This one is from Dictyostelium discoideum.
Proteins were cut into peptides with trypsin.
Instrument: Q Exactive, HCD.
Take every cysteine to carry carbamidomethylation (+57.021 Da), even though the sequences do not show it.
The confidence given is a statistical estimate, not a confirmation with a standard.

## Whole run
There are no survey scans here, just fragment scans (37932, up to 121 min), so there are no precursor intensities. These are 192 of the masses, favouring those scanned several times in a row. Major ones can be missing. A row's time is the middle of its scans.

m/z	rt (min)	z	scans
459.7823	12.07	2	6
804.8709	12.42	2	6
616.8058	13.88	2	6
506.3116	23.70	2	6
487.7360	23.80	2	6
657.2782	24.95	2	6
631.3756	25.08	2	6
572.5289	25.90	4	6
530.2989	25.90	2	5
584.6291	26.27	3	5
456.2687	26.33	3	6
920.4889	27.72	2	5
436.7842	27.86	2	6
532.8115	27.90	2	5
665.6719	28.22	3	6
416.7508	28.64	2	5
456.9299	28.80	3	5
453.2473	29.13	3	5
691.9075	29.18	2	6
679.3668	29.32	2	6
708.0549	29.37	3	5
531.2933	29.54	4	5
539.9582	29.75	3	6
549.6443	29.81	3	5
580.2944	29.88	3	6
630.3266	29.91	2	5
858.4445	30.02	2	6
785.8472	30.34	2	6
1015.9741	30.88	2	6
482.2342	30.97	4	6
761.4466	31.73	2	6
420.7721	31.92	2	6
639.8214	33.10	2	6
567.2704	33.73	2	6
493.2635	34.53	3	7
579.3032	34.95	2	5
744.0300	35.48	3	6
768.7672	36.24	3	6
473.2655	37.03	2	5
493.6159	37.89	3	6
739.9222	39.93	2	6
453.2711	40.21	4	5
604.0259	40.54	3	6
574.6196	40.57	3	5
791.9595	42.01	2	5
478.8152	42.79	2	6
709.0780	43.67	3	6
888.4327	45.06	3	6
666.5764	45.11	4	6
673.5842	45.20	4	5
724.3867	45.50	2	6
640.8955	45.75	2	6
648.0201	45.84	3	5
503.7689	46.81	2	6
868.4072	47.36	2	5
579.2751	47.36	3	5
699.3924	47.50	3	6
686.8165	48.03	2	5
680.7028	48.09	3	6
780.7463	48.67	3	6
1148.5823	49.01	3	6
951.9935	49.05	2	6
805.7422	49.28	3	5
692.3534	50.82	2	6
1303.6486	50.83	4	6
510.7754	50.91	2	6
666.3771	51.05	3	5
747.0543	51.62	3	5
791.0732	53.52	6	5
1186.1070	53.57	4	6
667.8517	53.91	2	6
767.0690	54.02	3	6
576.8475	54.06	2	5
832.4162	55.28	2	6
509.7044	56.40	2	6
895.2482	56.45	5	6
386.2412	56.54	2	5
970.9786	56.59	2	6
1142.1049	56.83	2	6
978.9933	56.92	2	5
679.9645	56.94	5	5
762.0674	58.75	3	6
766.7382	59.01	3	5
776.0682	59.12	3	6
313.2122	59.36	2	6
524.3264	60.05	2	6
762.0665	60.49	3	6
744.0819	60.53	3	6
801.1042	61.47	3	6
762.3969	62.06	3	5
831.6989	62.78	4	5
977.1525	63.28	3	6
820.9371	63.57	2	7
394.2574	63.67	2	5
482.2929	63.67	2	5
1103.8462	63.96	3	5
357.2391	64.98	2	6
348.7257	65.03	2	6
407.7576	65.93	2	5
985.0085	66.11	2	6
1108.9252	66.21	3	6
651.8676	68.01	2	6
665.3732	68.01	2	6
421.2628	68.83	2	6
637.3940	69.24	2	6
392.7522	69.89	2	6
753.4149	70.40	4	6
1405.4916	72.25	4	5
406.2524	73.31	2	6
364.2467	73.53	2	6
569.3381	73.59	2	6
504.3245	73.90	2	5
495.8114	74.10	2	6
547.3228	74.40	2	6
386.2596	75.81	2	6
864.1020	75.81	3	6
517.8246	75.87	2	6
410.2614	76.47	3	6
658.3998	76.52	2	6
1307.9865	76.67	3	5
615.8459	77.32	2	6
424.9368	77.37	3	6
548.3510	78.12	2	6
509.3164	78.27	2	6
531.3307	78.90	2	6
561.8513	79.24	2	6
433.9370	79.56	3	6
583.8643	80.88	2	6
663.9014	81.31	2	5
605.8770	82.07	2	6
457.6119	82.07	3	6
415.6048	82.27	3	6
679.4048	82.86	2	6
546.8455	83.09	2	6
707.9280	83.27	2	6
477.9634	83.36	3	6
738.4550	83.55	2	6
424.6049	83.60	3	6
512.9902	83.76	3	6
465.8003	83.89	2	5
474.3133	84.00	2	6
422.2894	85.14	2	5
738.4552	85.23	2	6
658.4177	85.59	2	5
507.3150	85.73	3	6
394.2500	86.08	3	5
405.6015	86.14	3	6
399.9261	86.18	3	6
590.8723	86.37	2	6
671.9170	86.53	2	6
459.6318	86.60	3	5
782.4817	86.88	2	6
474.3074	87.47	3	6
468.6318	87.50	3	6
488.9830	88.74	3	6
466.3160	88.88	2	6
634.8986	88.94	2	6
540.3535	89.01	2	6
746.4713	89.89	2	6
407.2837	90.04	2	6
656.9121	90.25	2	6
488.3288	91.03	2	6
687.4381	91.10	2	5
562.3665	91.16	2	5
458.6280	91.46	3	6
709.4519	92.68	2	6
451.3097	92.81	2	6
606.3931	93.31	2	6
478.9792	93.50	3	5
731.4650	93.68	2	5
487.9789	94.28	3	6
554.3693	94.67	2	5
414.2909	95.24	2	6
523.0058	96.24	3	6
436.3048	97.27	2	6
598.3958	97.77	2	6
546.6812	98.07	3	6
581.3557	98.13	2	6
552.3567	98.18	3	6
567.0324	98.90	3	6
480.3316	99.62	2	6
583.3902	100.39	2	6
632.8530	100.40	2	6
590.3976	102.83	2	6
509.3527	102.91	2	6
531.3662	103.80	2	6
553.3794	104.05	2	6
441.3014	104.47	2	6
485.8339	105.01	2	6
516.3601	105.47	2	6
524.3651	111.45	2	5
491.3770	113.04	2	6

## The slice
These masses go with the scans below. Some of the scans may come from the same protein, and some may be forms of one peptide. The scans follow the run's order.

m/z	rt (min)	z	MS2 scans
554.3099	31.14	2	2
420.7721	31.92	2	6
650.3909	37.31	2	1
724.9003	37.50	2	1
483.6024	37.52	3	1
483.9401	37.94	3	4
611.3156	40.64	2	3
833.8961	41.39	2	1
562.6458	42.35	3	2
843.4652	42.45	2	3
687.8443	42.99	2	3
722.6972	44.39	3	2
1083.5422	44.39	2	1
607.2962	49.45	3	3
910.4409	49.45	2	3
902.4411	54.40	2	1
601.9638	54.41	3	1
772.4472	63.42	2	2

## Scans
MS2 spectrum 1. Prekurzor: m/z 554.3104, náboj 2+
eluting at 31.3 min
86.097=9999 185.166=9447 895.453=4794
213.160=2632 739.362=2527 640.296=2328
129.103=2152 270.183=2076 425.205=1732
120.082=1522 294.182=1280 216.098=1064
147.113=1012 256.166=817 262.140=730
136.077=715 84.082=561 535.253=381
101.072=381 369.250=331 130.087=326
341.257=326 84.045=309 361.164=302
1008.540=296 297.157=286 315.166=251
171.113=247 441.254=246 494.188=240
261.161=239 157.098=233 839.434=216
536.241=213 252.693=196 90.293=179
Top candidate: VIGVVSQYDK
Probability: 99%
Source protein: Acyl carrier protein, mitochondrial (ndufab1, Q54E22)
Ions assigned:
- imm(Q-NH3), 84.045
- imm(K-NH3), 84.082
- imm(L/I), 86.097
- imm(Q), 101.072
- y1-H2O, 129.103
- y1-NH3, 130.087
- imm(Y), 136.077
- y1, 147.113
- int. GV, 157.098
- int. IG, 171.113
- a2, 185.166
- b2, 213.160
- int. SQ, 216.098
- int. GVV, 256.166
- y2, 262.140
- b3, 270.183
- int. VSQ-H2O, 297.157
- int. VSQ, 315.166
- a4, 341.257
- b4, 369.250
- y3, 425.205
- int. SQYD, 494.188
- y4-H2O, 535.253
- y4-NH3, 536.241
- y5, 640.296
- y6, 739.362
- y8, 895.453
- y9, 1008.540

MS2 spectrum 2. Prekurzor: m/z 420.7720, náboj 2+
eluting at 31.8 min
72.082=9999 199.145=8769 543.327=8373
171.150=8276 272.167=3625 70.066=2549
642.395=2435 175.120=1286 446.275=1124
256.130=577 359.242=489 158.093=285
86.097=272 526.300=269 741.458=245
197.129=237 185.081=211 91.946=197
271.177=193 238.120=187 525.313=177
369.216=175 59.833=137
Top candidate: VVVPSALR
Probability: 99%
Source protein: Large ribosomal subunit protein uL13 (rpl13a, Q553M7)
Ions assigned:
- imm(P), 70.066
- imm(V), 72.082
- imm(L/I), 86.097
- y1-NH3, 158.093
- a2, 171.150
- y1, 175.120
- int. VP, 197.129
- b2, 199.145
- int. PSA-H2O, 238.120
- int. PSA, 256.130
- y2-NH3, 271.177
- y5++, 272.167
- y3, 359.242
- int. PSAL, 369.216
- y4, 446.275
- y5-H2O, 525.313
- y5-NH3, 526.300
- y5, 543.327
- y6, 642.395
- y7, 741.458

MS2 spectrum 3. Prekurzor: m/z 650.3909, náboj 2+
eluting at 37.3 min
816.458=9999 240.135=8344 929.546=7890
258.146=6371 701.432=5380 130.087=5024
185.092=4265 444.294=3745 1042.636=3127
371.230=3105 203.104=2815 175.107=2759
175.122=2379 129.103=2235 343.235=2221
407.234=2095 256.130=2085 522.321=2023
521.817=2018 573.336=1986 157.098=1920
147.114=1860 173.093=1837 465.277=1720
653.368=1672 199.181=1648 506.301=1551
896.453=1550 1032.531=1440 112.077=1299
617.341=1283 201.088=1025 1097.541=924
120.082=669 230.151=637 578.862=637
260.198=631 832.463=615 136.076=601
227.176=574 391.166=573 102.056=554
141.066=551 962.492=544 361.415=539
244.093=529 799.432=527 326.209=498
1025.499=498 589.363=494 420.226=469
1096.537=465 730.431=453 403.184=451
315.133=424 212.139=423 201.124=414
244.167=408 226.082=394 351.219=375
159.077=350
Top candidate: GSILIDKEGLVR
Probability: 99%
Source protein: Peroxiredoxin-4 (prdx4, Q555L5)
Ions assigned:
- imm(E), 102.056
- y1, 175.122
- int. IL-CO, 199.181
- int. SI, 201.124
- int. IL, 227.176
- a3, 230.151
- b3-H2O, 240.135
- b3, 258.146
- a4, 343.235
- y6++, 351.219
- b4, 371.230
- b8-NH3++, 420.226
- y4, 444.294
- y8++, 465.277
- y9++, 521.817
- y9++ isotope, 522.321
- y5, 573.336
- y6, 701.432
- y7-NH3, 799.432
- y7, 816.458
- y8, 929.546
- y9, 1042.636
Likely also present: TTAENEFVM(ox)LK (2+, m/z 649.82): y1 147.114, b2 203.104, y2 260.198, b4 403.184, y3 407.234, y4 506.301, y5 653.368, y7 896.453, y8 1025.499, y9 1096.537

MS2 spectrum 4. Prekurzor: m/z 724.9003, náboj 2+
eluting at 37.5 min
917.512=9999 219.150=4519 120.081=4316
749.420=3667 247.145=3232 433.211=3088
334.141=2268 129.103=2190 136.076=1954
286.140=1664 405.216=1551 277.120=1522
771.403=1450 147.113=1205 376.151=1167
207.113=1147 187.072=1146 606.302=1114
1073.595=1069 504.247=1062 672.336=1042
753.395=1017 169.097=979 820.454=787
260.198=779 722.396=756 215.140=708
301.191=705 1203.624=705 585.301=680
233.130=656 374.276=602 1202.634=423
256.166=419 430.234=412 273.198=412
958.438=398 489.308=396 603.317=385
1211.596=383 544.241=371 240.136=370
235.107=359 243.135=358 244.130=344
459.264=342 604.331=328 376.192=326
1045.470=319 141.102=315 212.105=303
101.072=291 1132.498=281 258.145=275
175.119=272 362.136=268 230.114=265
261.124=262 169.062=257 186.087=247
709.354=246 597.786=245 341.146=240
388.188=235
Top candidate: VFEGVPAPYDKVK
Probability: 99%
Source protein: Large ribosomal subunit protein uL13 (rpl13a, Q553M7)
Ions assigned:
- imm(F), 120.081
- y1-H2O, 129.103
- imm(Y), 136.076
- int. PA-CO, 141.102
- y1, 147.113
- int. EG-H2O, 169.062
- int. PA, 169.097
- int. EG, 187.072
- a2, 219.150
- int. PY-CO, 233.130
- int. DK, 244.130
- b2, 247.145
- int. PY, 261.124
- int. FE, 277.120
- int. EGV, 286.140
- int. FEG, 334.141
- y3, 374.276
- int. PYD, 376.151
- b3, 376.192
- a4, 405.216
- b4, 433.211
- y8++, 459.264
- y4, 489.308
- int. PYDK, 504.247
- int. PAPYD, 544.241
- int. PYDKV, 603.317
- int. PAPYDK, 672.336
- y6, 749.420
- y7, 820.454
- y8, 917.512
- y10, 1073.595
- y11, 1202.634
- b11, 1203.624

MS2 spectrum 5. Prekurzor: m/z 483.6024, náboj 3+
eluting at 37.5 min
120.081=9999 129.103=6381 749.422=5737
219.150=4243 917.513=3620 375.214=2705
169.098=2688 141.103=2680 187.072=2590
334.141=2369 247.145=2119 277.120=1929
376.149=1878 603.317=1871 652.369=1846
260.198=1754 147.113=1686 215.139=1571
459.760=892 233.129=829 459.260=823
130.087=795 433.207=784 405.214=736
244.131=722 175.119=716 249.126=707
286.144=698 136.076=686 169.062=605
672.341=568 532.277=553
The same neutral mass as scan 4, in a different charge state and at about the same time. Recurring here: scan 4's b2, b4, y1, y6, y8 and y8++.
Top candidate: VFEGVPAPYDKVK
Probability: 99%
Source protein: Large ribosomal subunit protein uL13 (rpl13a, Q553M7)
Ions assigned:
- imm(F), 120.081
- y1-H2O, 129.103
- y1-NH3, 130.087
- imm(Y), 136.076
- int. PA-CO, 141.103
- y1, 147.113
- int. EG-H2O, 169.062
- int. PA, 169.098
- int. EG, 187.072
- a2, 219.150
- int. DK, 244.131
- b2, 247.145
- int. FE-CO, 249.126
- int. FE, 277.120
- int. FEG, 334.141
- y6++, 375.214
- int. PYD, 376.149
- a4, 405.214
- b4, 433.207
- y8++, 459.260
- y8++ isotope, 459.760
- b5, 532.277
- int. PYDKV, 603.317
- y5, 652.369
- int. PAPYDK, 672.341
- y6, 749.422
- y8, 917.513

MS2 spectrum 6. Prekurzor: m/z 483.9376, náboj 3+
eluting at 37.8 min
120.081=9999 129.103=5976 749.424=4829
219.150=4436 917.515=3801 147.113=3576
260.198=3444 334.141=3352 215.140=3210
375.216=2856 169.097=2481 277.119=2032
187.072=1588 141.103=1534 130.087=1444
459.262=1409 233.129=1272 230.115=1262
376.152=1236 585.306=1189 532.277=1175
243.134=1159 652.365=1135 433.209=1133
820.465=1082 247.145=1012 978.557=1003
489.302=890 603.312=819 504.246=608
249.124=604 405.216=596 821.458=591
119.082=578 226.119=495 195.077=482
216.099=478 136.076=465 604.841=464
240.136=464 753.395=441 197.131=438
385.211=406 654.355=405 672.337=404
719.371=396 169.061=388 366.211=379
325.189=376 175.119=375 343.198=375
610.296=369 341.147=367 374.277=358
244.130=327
Top candidate: VFEGVPAPYDKVK via the M+1 peak
Probability: 99%
Source protein: Large ribosomal subunit protein uL13 (rpl13a, Q553M7)
Ions assigned:
- imm(F), 120.081
- y1-H2O, 129.103
- y1-NH3, 130.087
- imm(Y), 136.076
- int. PA-CO, 141.103
- y1, 147.113
- int. EG-H2O, 169.061
- int. PA, 169.097
- int. EG, 187.072
- int. VP, 197.131
- a2, 219.150
- int. DK, 244.130
- b2, 247.145
- int. FE-CO, 249.124
- int. FE, 277.119
- int. GVPA, 325.189
- int. FEG, 334.141
- int. DKV, 343.198
- y6-H2O++, 366.211
- y3, 374.277
- y6++, 375.216
- int. PYD, 376.152
- a4, 405.216
- b4, 433.209
- y8++, 459.262
- y4, 489.302
- int. PYDK, 504.246
- b5, 532.277
- y5, 652.365
- int. PAPYDK, 672.337
- y6, 749.424
- y7, 820.465
- y8, 917.515

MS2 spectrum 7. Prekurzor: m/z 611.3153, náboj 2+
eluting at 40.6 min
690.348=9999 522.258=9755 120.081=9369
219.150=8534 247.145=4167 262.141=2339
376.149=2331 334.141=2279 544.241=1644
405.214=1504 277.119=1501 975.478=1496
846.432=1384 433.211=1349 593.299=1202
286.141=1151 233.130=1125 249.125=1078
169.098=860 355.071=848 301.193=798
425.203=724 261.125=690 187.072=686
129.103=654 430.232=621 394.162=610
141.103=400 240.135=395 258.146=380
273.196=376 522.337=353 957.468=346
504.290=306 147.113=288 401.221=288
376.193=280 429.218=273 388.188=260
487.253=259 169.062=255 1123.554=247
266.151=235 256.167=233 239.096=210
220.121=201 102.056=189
Compared with scan 5, the neutral mass is about 227.17 Da lighter. Shared peaks include that scan's b2, b4 and y1. Moved by the same mass: that scan's y5 to 425.203 (y3 here), y6 to 522.258 (y4 here), y8 to 690.348 (y6 here).
Top candidate: VFEGVPAPYDK
Probability: 99%
Source protein: Large ribosomal subunit protein uL13 (rpl13a, Q553M7)
Ions assigned:
- imm(E), 102.056
- imm(F), 120.081
- y1-H2O, 129.103
- int. PA-CO, 141.103
- y1, 147.113
- int. EG-H2O, 169.062
- int. PA, 169.098
- int. EG, 187.072
- a2, 219.150
- int. PY-CO, 233.130
- b2, 247.145
- int. FE-CO, 249.125
- int. PY, 261.125
- y2, 262.141
- int. PAP, 266.151
- int. FE, 277.119
- int. EGV, 286.141
- int. FEG, 334.141
- int. PYD, 376.149
- b3, 376.193
- a4, 405.214
- y3, 425.203
- int. PAPY, 429.218
- b4, 433.211
- y4, 522.258
- int. PAPYD, 544.241
- y5, 593.299
- y6, 690.348
- y8, 846.432
- y9-H2O, 957.468
- y9, 975.478

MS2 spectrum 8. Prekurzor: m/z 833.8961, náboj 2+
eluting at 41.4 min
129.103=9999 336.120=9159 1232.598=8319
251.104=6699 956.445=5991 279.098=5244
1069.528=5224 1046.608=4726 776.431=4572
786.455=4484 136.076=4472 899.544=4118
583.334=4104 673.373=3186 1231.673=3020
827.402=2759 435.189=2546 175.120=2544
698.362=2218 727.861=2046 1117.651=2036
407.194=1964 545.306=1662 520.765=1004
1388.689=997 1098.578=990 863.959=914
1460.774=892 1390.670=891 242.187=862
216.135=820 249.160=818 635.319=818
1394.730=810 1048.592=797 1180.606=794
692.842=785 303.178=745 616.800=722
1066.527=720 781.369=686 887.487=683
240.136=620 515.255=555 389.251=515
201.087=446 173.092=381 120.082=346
Top candidate: DYGVYIEEDGHTIR
Probability: 99%
Source protein: Peroxiredoxin-4 (prdx4, Q555L5)
Ions assigned:
- imm(Y), 136.076
- y1, 175.120
- a2, 251.104
- b2, 279.098
- b3, 336.120
- y3, 389.251
- a4, 407.194
- b4, 435.189
- y5, 583.334
- y10++, 616.800
- y6, 698.362
- y7, 827.402
- y8, 956.445
- y9, 1069.528
- y10, 1232.598
- y12, 1388.689

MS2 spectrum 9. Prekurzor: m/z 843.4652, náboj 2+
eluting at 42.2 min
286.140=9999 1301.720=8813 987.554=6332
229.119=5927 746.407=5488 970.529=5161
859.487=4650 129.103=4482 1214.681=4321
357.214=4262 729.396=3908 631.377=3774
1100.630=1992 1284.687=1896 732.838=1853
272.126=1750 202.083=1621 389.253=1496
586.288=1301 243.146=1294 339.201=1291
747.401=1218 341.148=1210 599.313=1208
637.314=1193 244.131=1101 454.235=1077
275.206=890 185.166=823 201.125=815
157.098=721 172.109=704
Top candidate: IDGVSNIQIDLENKK
Probability: 99%
Source protein: Copper transport protein ATOX1 homolog (atox1, Q54PZ2)
Ions assigned:
- y1-H2O, 129.103
- int. GV, 157.098
- a2, 201.125
- int. SN, 202.083
- b2, 229.119
- int. NK, 243.146
- int. GVS, 244.131
- int. DGV, 272.126
- y2, 275.206
- b3, 286.140
- y3, 389.253
- b5-H2O, 454.235
- b6, 586.288
- y5, 631.377
- y13++, 729.396
- y6, 746.407
- y7, 859.487
- y8-NH3, 970.529
- y8, 987.554
- y9, 1100.630
- y10, 1214.681
- y11-NH3, 1284.687
- y11, 1301.720

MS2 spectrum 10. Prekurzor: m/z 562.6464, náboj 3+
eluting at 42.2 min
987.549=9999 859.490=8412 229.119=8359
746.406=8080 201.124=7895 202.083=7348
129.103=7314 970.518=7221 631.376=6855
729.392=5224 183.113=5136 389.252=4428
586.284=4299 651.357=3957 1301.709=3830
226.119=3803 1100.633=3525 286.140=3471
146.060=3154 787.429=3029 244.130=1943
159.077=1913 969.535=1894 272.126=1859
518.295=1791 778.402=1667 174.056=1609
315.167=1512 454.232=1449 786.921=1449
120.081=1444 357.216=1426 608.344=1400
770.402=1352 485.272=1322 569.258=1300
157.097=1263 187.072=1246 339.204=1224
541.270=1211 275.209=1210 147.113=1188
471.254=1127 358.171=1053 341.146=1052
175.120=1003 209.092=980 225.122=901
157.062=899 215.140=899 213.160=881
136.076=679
The same neutral mass as scan 9, in a different charge state and at about the same time. The peaks in common include scan 9's y2, y3, y5, y6, y7, y8, y9 and y11.
Top candidate: IDGVSNIQIDLENKK
Probability: 99%
Source protein: Copper transport protein ATOX1 homolog (atox1, Q54PZ2)
Ions assigned:
- y1-H2O, 129.103
- y1, 147.113
- int. GV, 157.097
- a2, 201.124
- int. SN, 202.083
- int. GVS-H2O, 226.119
- b2, 229.119
- int. GVS, 244.130
- int. DGV, 272.126
- y2, 275.209
- b3, 286.140
- int. SNI, 315.167
- int. GVSN, 358.171
- y3, 389.252
- b5-H2O, 454.232
- y8-H2O++, 485.272
- y4, 518.295
- b6-NH3, 569.258
- b6, 586.284
- y5, 631.376
- y11++, 651.357
- y6, 746.406
- b14++, 770.402
- y14-NH3++, 778.402
- y14++, 786.921
- y7, 859.490
- y8-H2O, 969.535
- y8-NH3, 970.518
- y8, 987.549
- y9, 1100.633
- y11, 1301.709

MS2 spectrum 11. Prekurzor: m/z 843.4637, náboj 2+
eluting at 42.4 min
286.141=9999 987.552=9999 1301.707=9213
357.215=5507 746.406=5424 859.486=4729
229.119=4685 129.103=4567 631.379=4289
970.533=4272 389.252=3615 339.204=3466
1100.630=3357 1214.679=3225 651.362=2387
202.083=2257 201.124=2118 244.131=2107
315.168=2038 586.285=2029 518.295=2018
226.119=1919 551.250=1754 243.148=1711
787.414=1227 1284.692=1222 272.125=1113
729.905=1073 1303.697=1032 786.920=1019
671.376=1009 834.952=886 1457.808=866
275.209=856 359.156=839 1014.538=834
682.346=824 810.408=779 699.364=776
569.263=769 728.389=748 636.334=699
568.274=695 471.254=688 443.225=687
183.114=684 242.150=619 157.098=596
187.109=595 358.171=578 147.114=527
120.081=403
Same precursor as scan 9 and at about the same time. The peaks in common include that scan's y3, y5, y6, y7, y8, y9, y10 and y11.
Top candidate: IDGVSNIQIDLENKK
Probability: 99%
Source protein: Copper transport protein ATOX1 homolog (atox1, Q54PZ2)
Ions assigned:
- y1-H2O, 129.103
- y1, 147.114
- int. GV, 157.098
- int. VS, 187.109
- a2, 201.124
- int. SN, 202.083
- int. GVS-H2O, 226.119
- b2, 229.119
- int. IQ, 242.150
- int. NK, 243.148
- int. GVS, 244.131
- int. DGV, 272.125
- y2, 275.209
- b3, 286.141
- int. SNI, 315.168
- int. GVSN, 358.171
- int. DGVS, 359.156
- y3, 389.252
- int. SNIQ, 443.225
- y4, 518.295
- b6-H2O, 568.274
- b6-NH3, 569.263
- b6, 586.285
- y5, 631.379
- y11++, 651.362
- a7, 671.376
- b7-NH3, 682.346
- b7, 699.364
- y6-H2O, 728.389
- y6, 746.406
- y14++, 786.920
- y14++ isotope, 787.414
- b8-NH3, 810.408
- parent-NH3++, 834.952
- y7, 859.486
- y8-NH3, 970.533
- y8, 987.552
- y9, 1100.630
- y10, 1214.679
- y11-NH3, 1284.692
- y11, 1301.707
- y13, 1457.808

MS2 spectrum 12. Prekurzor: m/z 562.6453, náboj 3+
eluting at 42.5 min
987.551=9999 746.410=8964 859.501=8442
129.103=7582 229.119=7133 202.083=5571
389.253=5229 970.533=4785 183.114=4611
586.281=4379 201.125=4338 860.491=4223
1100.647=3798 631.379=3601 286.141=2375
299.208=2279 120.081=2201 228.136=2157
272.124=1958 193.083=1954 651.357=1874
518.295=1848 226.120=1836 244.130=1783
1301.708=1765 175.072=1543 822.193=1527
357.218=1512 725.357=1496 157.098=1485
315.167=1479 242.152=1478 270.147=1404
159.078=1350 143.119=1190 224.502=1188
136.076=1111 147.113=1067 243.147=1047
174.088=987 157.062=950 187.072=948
Same neutral mass as scan 11, in a different charge state and at about the same time. The peaks in common include that scan's y4, y5, y6, y7, y8, y9, y11 and y11++.
Top candidate: IDGVSNIQIDLENKK
Probability: 99%
Source protein: Copper transport protein ATOX1 homolog (atox1, Q54PZ2)
Ions assigned:
- y1-H2O, 129.103
- y1, 147.113
- int. GV, 157.098
- int. SN-CO, 174.088
- a2, 201.125
- int. SN, 202.083
- int. GVS-H2O, 226.120
- int. NI, 228.136
- b2, 229.119
- int. IQ, 242.152
- int. NK, 243.147
- int. GVS, 244.130
- int. DGV, 272.124
- b3, 286.141
- int. SNI, 315.167
- y3, 389.253
- y4, 518.295
- b6, 586.281
- y5, 631.379
- y11++, 651.357
- y6, 746.410
- y7, 859.501
- y8-NH3, 970.533
- y8, 987.551
- y9, 1100.647
- y11, 1301.708

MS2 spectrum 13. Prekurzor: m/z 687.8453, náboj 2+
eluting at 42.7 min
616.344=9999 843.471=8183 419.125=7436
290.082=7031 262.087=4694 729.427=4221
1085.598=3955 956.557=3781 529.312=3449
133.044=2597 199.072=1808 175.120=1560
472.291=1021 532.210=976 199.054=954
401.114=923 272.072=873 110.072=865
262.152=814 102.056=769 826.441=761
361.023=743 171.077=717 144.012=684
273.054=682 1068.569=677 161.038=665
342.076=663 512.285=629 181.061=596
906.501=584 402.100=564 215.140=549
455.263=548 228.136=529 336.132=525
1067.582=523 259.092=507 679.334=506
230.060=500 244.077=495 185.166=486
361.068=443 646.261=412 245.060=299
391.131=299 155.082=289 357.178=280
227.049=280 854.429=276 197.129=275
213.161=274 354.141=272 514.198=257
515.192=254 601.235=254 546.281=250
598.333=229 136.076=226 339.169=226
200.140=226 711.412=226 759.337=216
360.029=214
Top candidate: CEELNISGPLSR
Probability: 99%
Source protein: Large ribosomal subunit protein uL13 (rpl13a, Q553M7)
Ions assigned:
- imm(E), 102.056
- a1, 133.044
- int. GP, 155.082
- y1, 175.120
- int. LN-CO, 200.140
- int. LN, 228.136
- int. EE, 259.092
- a2, 262.087
- y2, 262.152
- b2-H2O, 272.072
- b2, 290.082
- int. ELN-H2O, 339.169
- int. ELN, 357.178
- a3, 391.131
- b3-H2O, 401.114
- b3, 419.125
- y4-NH3, 455.263
- y4, 472.291
- y5-NH3, 512.285
- b4-H2O, 514.198
- y5, 529.312
- b4, 532.210
- y6-H2O, 598.333
- y6, 616.344
- parent-NH3++, 679.334
- y7-H2O, 711.412
- y7, 729.427
- b6, 759.337
- y8-NH3, 826.441
- y8, 843.471
- y9, 956.557
- y10-H2O, 1067.582
- y10-NH3, 1068.569
- y10, 1085.598

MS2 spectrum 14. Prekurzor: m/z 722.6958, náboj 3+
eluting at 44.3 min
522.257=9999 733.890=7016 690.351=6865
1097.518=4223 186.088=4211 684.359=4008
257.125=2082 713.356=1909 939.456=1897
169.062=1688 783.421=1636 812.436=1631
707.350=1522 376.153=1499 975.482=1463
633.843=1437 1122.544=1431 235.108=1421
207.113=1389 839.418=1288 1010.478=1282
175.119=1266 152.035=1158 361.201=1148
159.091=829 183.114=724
Relative to scan 7, the neutral mass is about 944.45 Da heavier. Shared peaks include scan 7's y4, y6 and y9.
Top candidate: GQAALDNM(ox)KVFEGVPAPYDK
Probability: 90%
Source protein: Large ribosomal subunit protein uL13 (rpl13a, Q553M7)
Ions assigned:
- b2-NH3, 169.062
- b2, 186.088
- b3, 257.125
- int. PYD, 376.153
- y4, 522.257
- y6, 690.351
- y9, 975.482
- b19++, 1010.478
- y10, 1122.544

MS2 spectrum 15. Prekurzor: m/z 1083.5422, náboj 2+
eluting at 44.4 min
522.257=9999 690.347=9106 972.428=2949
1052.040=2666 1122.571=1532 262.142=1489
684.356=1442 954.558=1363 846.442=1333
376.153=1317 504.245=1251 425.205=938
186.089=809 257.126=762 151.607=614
Same neutral mass as scan 14, in a different charge state and at about the same time. The peaks in common include that scan's b2, b3, y4 and y6.
Top candidate: GQAALDNM(ox)KVFEGVPAPYDK
Probability: 90%
Source protein: Large ribosomal subunit protein uL13 (rpl13a, Q553M7)
Ions assigned:
- b2, 186.089
- b3, 257.126
- y2, 262.142
- int. PYD, 376.153
- y3, 425.205
- y4-H2O, 504.245
- y4, 522.257
- y6, 690.347
- y8, 846.442
- y10, 1122.571

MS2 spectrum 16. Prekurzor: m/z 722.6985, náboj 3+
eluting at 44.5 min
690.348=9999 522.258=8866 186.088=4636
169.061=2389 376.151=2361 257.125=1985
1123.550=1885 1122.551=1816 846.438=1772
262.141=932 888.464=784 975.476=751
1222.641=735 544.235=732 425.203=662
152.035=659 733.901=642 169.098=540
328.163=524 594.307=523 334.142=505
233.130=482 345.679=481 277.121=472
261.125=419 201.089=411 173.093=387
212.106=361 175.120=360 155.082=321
The same neutral mass as scan 15, in a different charge state and at about the same time. Recurring here: scan 15's b2, b3, y2, y3, y4, y6, y8 and y10.
Top candidate: GQAALDNM(ox)KVFEGVPAPYDK
Probability: 99%
Source protein: Large ribosomal subunit protein uL13 (rpl13a, Q553M7)
Ions assigned:
- b2-NH3, 169.061
- int. PA, 169.098
- b2, 186.088
- int. PY-CO, 233.130
- b3, 257.125
- int. PY, 261.125
- y2, 262.141
- int. FE, 277.121
- b4, 328.163
- int. FEG, 334.142
- y6++, 345.679
- int. PYD, 376.151
- y3, 425.203
- y4, 522.258
- y6, 690.348
- y8, 846.438
- y9, 975.476
- y10, 1122.551
- y10 isotope, 1123.550

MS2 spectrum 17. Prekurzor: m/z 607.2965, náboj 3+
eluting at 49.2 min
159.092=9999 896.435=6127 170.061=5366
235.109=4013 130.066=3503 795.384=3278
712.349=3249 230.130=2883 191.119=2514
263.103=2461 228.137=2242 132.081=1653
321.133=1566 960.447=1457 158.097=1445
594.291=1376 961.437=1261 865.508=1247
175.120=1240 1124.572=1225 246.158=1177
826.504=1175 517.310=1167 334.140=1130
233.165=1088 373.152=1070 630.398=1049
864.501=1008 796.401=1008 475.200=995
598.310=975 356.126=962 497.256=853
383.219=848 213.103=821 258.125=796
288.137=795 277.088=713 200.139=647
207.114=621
Top candidate: WADFLNLTM(ox)NTNHAR
Probability: 99%
Source protein: Large ribosomal subunit protein uL13 (rpl13a, Q553M7)
Ions assigned:
- imm(W), 159.092
- y1, 175.120
- a2, 230.130
- y2, 246.158
- b2, 258.125
- int. ADF, 334.140
- b3, 373.152
- y3, 383.219
- y4, 497.256
- y10++, 594.291
- y5, 598.310
- y6, 712.349
- y8-CH4SO, 896.435
- y8, 960.447

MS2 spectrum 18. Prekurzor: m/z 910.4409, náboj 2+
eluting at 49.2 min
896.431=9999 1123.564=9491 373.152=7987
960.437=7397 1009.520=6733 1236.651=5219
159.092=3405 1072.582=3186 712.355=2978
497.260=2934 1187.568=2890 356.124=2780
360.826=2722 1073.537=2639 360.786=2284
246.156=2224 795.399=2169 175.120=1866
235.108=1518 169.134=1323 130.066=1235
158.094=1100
The same neutral mass as scan 17, at another charge and at about the same time. The peaks in common include that scan's b3, y1, y2, y4, y6 and y8.
Top candidate: WADFLNLTM(ox)NTNHAR
Probability: 99%
Source protein: Large ribosomal subunit protein uL13 (rpl13a, Q553M7)
Ions assigned:
- y1-NH3, 158.094
- imm(W), 159.092
- y1, 175.120
- y2, 246.156
- b3, 373.152
- y4, 497.260
- y6, 712.355
- y8, 960.437
- y9-CH4SO, 1009.520
- y9, 1073.537
- y10-CH4SO, 1123.564
- y10, 1187.568
- y11-CH4SO, 1236.651

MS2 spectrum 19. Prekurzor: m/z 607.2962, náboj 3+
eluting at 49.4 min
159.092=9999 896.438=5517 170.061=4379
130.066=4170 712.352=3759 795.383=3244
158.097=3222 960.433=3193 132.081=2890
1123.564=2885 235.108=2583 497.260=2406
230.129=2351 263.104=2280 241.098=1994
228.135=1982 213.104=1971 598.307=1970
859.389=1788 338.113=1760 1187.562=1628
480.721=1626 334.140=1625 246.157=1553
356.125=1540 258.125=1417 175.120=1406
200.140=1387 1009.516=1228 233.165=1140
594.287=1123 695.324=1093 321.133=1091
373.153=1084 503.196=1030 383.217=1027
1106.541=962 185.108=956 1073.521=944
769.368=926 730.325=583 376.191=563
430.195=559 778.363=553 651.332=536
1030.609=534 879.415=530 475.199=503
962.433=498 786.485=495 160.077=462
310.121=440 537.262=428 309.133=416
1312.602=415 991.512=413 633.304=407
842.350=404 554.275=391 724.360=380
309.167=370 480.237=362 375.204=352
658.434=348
The same neutral mass as scan 18, at another charge and at about the same time. Recurring here: scan 18's b3, y1, y2, y4, y6, y8, y9 and y10.
Top candidate: WADFLNLTM(ox)NTNHAR
Probability: 99%
Source protein: Large ribosomal subunit protein uL13 (rpl13a, Q553M7)
Ions assigned:
- imm(W), 159.092
- y1, 175.120
- int. LN-CO, 200.140
- int. LN, 228.135
- a2, 230.129
- int. DF-CO, 235.108
- y2, 246.157
- b2, 258.125
- int. DF, 263.104
- int. ADF, 334.140
- b3, 373.153
- int. FLN, 375.204
- int. DFL, 376.191
- y3, 383.217
- y7++, 430.195
- y4-NH3, 480.237
- y8++, 480.721
- y4, 497.260
- y9++, 537.262
- y10++, 594.287
- y5, 598.307
- b5, 633.304
- y6-NH3, 695.324
- y6, 712.352
- y12++, 724.360
- b6-NH3, 730.325
- y7-CH4SO, 795.383
- y7, 859.389
- y8-CH4SO, 896.438
- y8, 960.433
- y9-CH4SO, 1009.516
- y9, 1073.521
- y10-CH4SO, 1123.564
- y10, 1187.562

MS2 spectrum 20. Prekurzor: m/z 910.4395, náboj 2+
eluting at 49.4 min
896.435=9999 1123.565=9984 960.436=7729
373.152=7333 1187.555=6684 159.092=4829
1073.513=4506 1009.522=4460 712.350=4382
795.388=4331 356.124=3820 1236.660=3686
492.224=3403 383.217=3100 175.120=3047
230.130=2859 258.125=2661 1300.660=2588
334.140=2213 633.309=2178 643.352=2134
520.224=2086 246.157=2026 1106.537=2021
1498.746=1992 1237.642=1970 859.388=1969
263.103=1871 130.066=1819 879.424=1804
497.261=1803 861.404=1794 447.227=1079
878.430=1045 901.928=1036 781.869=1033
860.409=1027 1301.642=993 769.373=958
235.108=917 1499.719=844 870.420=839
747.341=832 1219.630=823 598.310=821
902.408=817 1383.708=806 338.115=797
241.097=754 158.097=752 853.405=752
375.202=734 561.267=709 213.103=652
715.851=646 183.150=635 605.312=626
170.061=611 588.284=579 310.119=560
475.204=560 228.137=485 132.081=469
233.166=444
The same neutral mass as scan 19, at another charge and at about the same time. Shared peaks include that scan's y3, y4, y5, y6, y7, y8, y9 and y10.
Top candidate: WADFLNLTM(ox)NTNHAR
Probability: 99%
Source protein: Large ribosomal subunit protein uL13 (rpl13a, Q553M7)
Ions assigned:
- imm(W), 159.092
- y1, 175.120
- int. LN, 228.137
- a2, 230.130
- int. DF-CO, 235.108
- y2, 246.157
- b2, 258.125
- int. DF, 263.103
- int. ADF, 334.140
- b3, 373.152
- int. FLN, 375.202
- y3, 383.217
- int. ADFL, 447.227
- a4, 492.224
- y4, 497.261
- b4, 520.224
- y5, 598.310
- a5, 605.312
- b5, 633.309
- y6, 712.350
- y12-NH3++, 715.851
- b6, 747.341
- y13++, 781.869
- y7-CH4SO, 795.388
- y7, 859.388
- parent-CH4SO++, 878.430
- y8-CH4SO, 896.435
- parent-NH3++, 901.928
- y8, 960.436
- y9-CH4SO, 1009.522
- y9, 1073.513
- y10-CH4SO, 1123.565
- y10, 1187.555
- y11, 1300.660
- y13-CH4SO, 1498.746

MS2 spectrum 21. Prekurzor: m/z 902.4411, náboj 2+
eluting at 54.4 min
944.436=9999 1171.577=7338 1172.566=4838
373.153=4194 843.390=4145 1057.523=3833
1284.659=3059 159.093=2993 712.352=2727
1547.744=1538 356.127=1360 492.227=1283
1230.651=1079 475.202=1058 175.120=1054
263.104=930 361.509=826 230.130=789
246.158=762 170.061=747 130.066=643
Relative to scan 20, the neutral mass is about 16.00 Da lighter. The peaks in common include scan 20's b3, y1, y2 and y6. Shifted by that mass: scan 20's y7 to 843.390, y8 to 944.436, y9 to 1057.523, y10 to 1171.577, y11 to 1284.659.
Top candidate: WADFLNLTMNTNHAR
Probability: 99%
Source protein: Large ribosomal subunit protein uL13 (rpl13a, Q553M7)
Ions assigned:
- imm(W), 159.093
- y1, 175.120
- a2, 230.130
- y2, 246.158
- int. DF, 263.104
- b3, 373.153
- y6, 712.352
- y7, 843.390
- y8, 944.436
- y9, 1057.523
- y10, 1171.577
- y11, 1284.659

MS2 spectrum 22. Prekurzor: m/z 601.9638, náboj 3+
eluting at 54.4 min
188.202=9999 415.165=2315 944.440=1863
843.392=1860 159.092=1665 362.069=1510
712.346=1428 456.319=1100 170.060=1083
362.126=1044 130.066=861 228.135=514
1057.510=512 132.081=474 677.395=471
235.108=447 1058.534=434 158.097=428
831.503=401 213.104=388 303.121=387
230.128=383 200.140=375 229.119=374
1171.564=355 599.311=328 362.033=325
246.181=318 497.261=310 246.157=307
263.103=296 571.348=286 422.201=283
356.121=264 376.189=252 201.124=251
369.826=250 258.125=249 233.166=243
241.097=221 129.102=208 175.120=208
Same neutral mass as scan 21, at another charge and at about the same time. The peaks in common include scan 21's y1, y2, y6, y7, y8, y9 and y10.
Top candidate: WADFLNLTMNTNHAR
Probability: 99%
Source protein: Large ribosomal subunit protein uL13 (rpl13a, Q553M7)
Ions assigned:
- imm(W), 159.092
- y1, 175.120
- a2, 230.128
- y2, 246.157
- b2, 258.125
- int. DFL, 376.189
- y7++, 422.201
- y4, 497.261
- y6, 712.346
- y7, 843.392
- y8, 944.440
- y9, 1057.510
- y10, 1171.564

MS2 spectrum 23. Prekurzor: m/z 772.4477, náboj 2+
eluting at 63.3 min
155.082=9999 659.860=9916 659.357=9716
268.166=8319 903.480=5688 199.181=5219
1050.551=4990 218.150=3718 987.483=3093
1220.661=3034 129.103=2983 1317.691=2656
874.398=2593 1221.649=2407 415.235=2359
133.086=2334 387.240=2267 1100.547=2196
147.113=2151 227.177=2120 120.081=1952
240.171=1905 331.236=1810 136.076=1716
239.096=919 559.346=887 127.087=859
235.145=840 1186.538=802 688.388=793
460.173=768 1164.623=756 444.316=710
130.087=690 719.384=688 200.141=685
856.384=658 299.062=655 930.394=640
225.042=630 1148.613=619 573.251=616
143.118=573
Top candidate: LLPGLFSQEDLIAK
Probability: 99%
Source protein: Probable cytidine deaminase (cda, Q54I82)
Ions assigned:
- imm(F), 120.081
- int. PG-CO, 127.087
- y1-H2O, 129.103
- y1-NH3, 130.087
- y1, 147.113
- int. PG, 155.082
- a2, 199.181
- y2-H2O, 200.141
- y2, 218.150
- b2, 227.177
- int. LPG, 268.166
- y3, 331.236
- int. PGLF, 415.235
- y4, 444.316
- y5, 559.346
- y12++, 659.357
- y12++ isotope, 659.860
- y6, 688.388
- y8, 903.480
- y9, 1050.551
- y11, 1220.661

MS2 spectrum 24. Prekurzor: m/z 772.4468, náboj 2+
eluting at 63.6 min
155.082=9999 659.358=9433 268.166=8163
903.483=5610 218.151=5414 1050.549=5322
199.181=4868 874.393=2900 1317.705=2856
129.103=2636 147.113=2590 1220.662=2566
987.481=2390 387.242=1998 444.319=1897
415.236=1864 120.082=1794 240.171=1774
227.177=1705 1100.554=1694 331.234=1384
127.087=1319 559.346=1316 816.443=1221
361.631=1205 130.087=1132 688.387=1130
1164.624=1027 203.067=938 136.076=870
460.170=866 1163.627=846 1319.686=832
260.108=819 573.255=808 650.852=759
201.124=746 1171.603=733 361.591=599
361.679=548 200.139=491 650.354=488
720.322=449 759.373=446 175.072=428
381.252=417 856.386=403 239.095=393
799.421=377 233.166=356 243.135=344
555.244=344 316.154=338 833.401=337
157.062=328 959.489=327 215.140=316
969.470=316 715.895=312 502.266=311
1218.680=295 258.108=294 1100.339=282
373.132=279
Same precursor as scan 23 and at about the same time. Shared peaks include that scan's y3, y4, y5, y6, y8, y9, y11 and y12++.
Top candidate: LLPGLFSQEDLIAK
Probability: 99%
Source protein: Probable cytidine deaminase (cda, Q54I82)
Ions assigned:
- imm(F), 120.082
- int. PG-CO, 127.087
- y1-H2O, 129.103
- y1-NH3, 130.087
- y1, 147.113
- int. PG, 155.082
- a2, 199.181
- y2-H2O, 200.139
- y2-NH3, 201.124
- y2, 218.151
- b2, 227.177
- int. QE, 258.108
- int. LPG, 268.166
- y3, 331.234
- b4, 381.252
- int. PGLF, 415.236
- y4, 444.319
- int. SQED, 460.170
- int. PGLFS, 502.266
- y5, 559.346
- y12-H2O++, 650.354
- y12-NH3++, 650.852
- y12++, 659.358
- y6, 688.387
- y13++, 715.895
- y7-NH3, 799.421
- y7, 816.443
- y8, 903.483
- y9, 1050.549
- b10, 1100.554
- y10, 1163.627
- y10 isotope, 1164.624
- y11, 1220.662
- y12, 1317.705

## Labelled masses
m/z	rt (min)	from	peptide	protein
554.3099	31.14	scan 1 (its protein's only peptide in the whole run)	VIGVVSQYDK	ndufab1 (rests on one peptide)
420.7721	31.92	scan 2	VVVPSALR	rpl13a
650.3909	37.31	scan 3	GSILIDKEGLVR	prdx4
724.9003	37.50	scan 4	VFEGVPAPYDKVK	rpl13a
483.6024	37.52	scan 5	VFEGVPAPYDKVK	rpl13a
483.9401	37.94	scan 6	VFEGVPAPYDKVK via the M+1 peak	rpl13a
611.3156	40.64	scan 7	VFEGVPAPYDK	rpl13a
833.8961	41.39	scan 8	DYGVYIEEDGHTIR	prdx4
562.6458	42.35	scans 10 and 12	IDGVSNIQIDLENKK	atox1
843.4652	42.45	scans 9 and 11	IDGVSNIQIDLENKK	atox1
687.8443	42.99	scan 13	CEELNISGPLSR	rpl13a
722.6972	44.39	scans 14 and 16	GQAALDNM(ox)KVFEGVPAPYDK	rpl13a
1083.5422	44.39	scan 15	GQAALDNM(ox)KVFEGVPAPYDK	rpl13a
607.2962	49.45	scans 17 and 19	WADFLNLTM(ox)NTNHAR	rpl13a
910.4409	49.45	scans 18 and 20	WADFLNLTM(ox)NTNHAR	rpl13a
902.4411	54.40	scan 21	WADFLNLTMNTNHAR	rpl13a
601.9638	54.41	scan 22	WADFLNLTMNTNHAR	rpl13a
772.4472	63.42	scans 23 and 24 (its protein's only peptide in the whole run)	LLPGLFSQEDLIAK	cda (rests on one peptide)

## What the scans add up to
- Scans 2, 4, 5, 6, 7, 13, 14, 15, 16, 17, 18, 19, 20, 21 and 22: 6 peptides of Large ribosomal subunit protein uL13 (rpl13a, Q553M7). These scans cover residues 38-49, 54-68, 95-116 and 118-125 of its 187 residues.
- Scans 3 and 8: 2 peptides of Peroxiredoxin-4 (prdx4, Q555L5). These scans cover residues 174-199 of its 259 residues.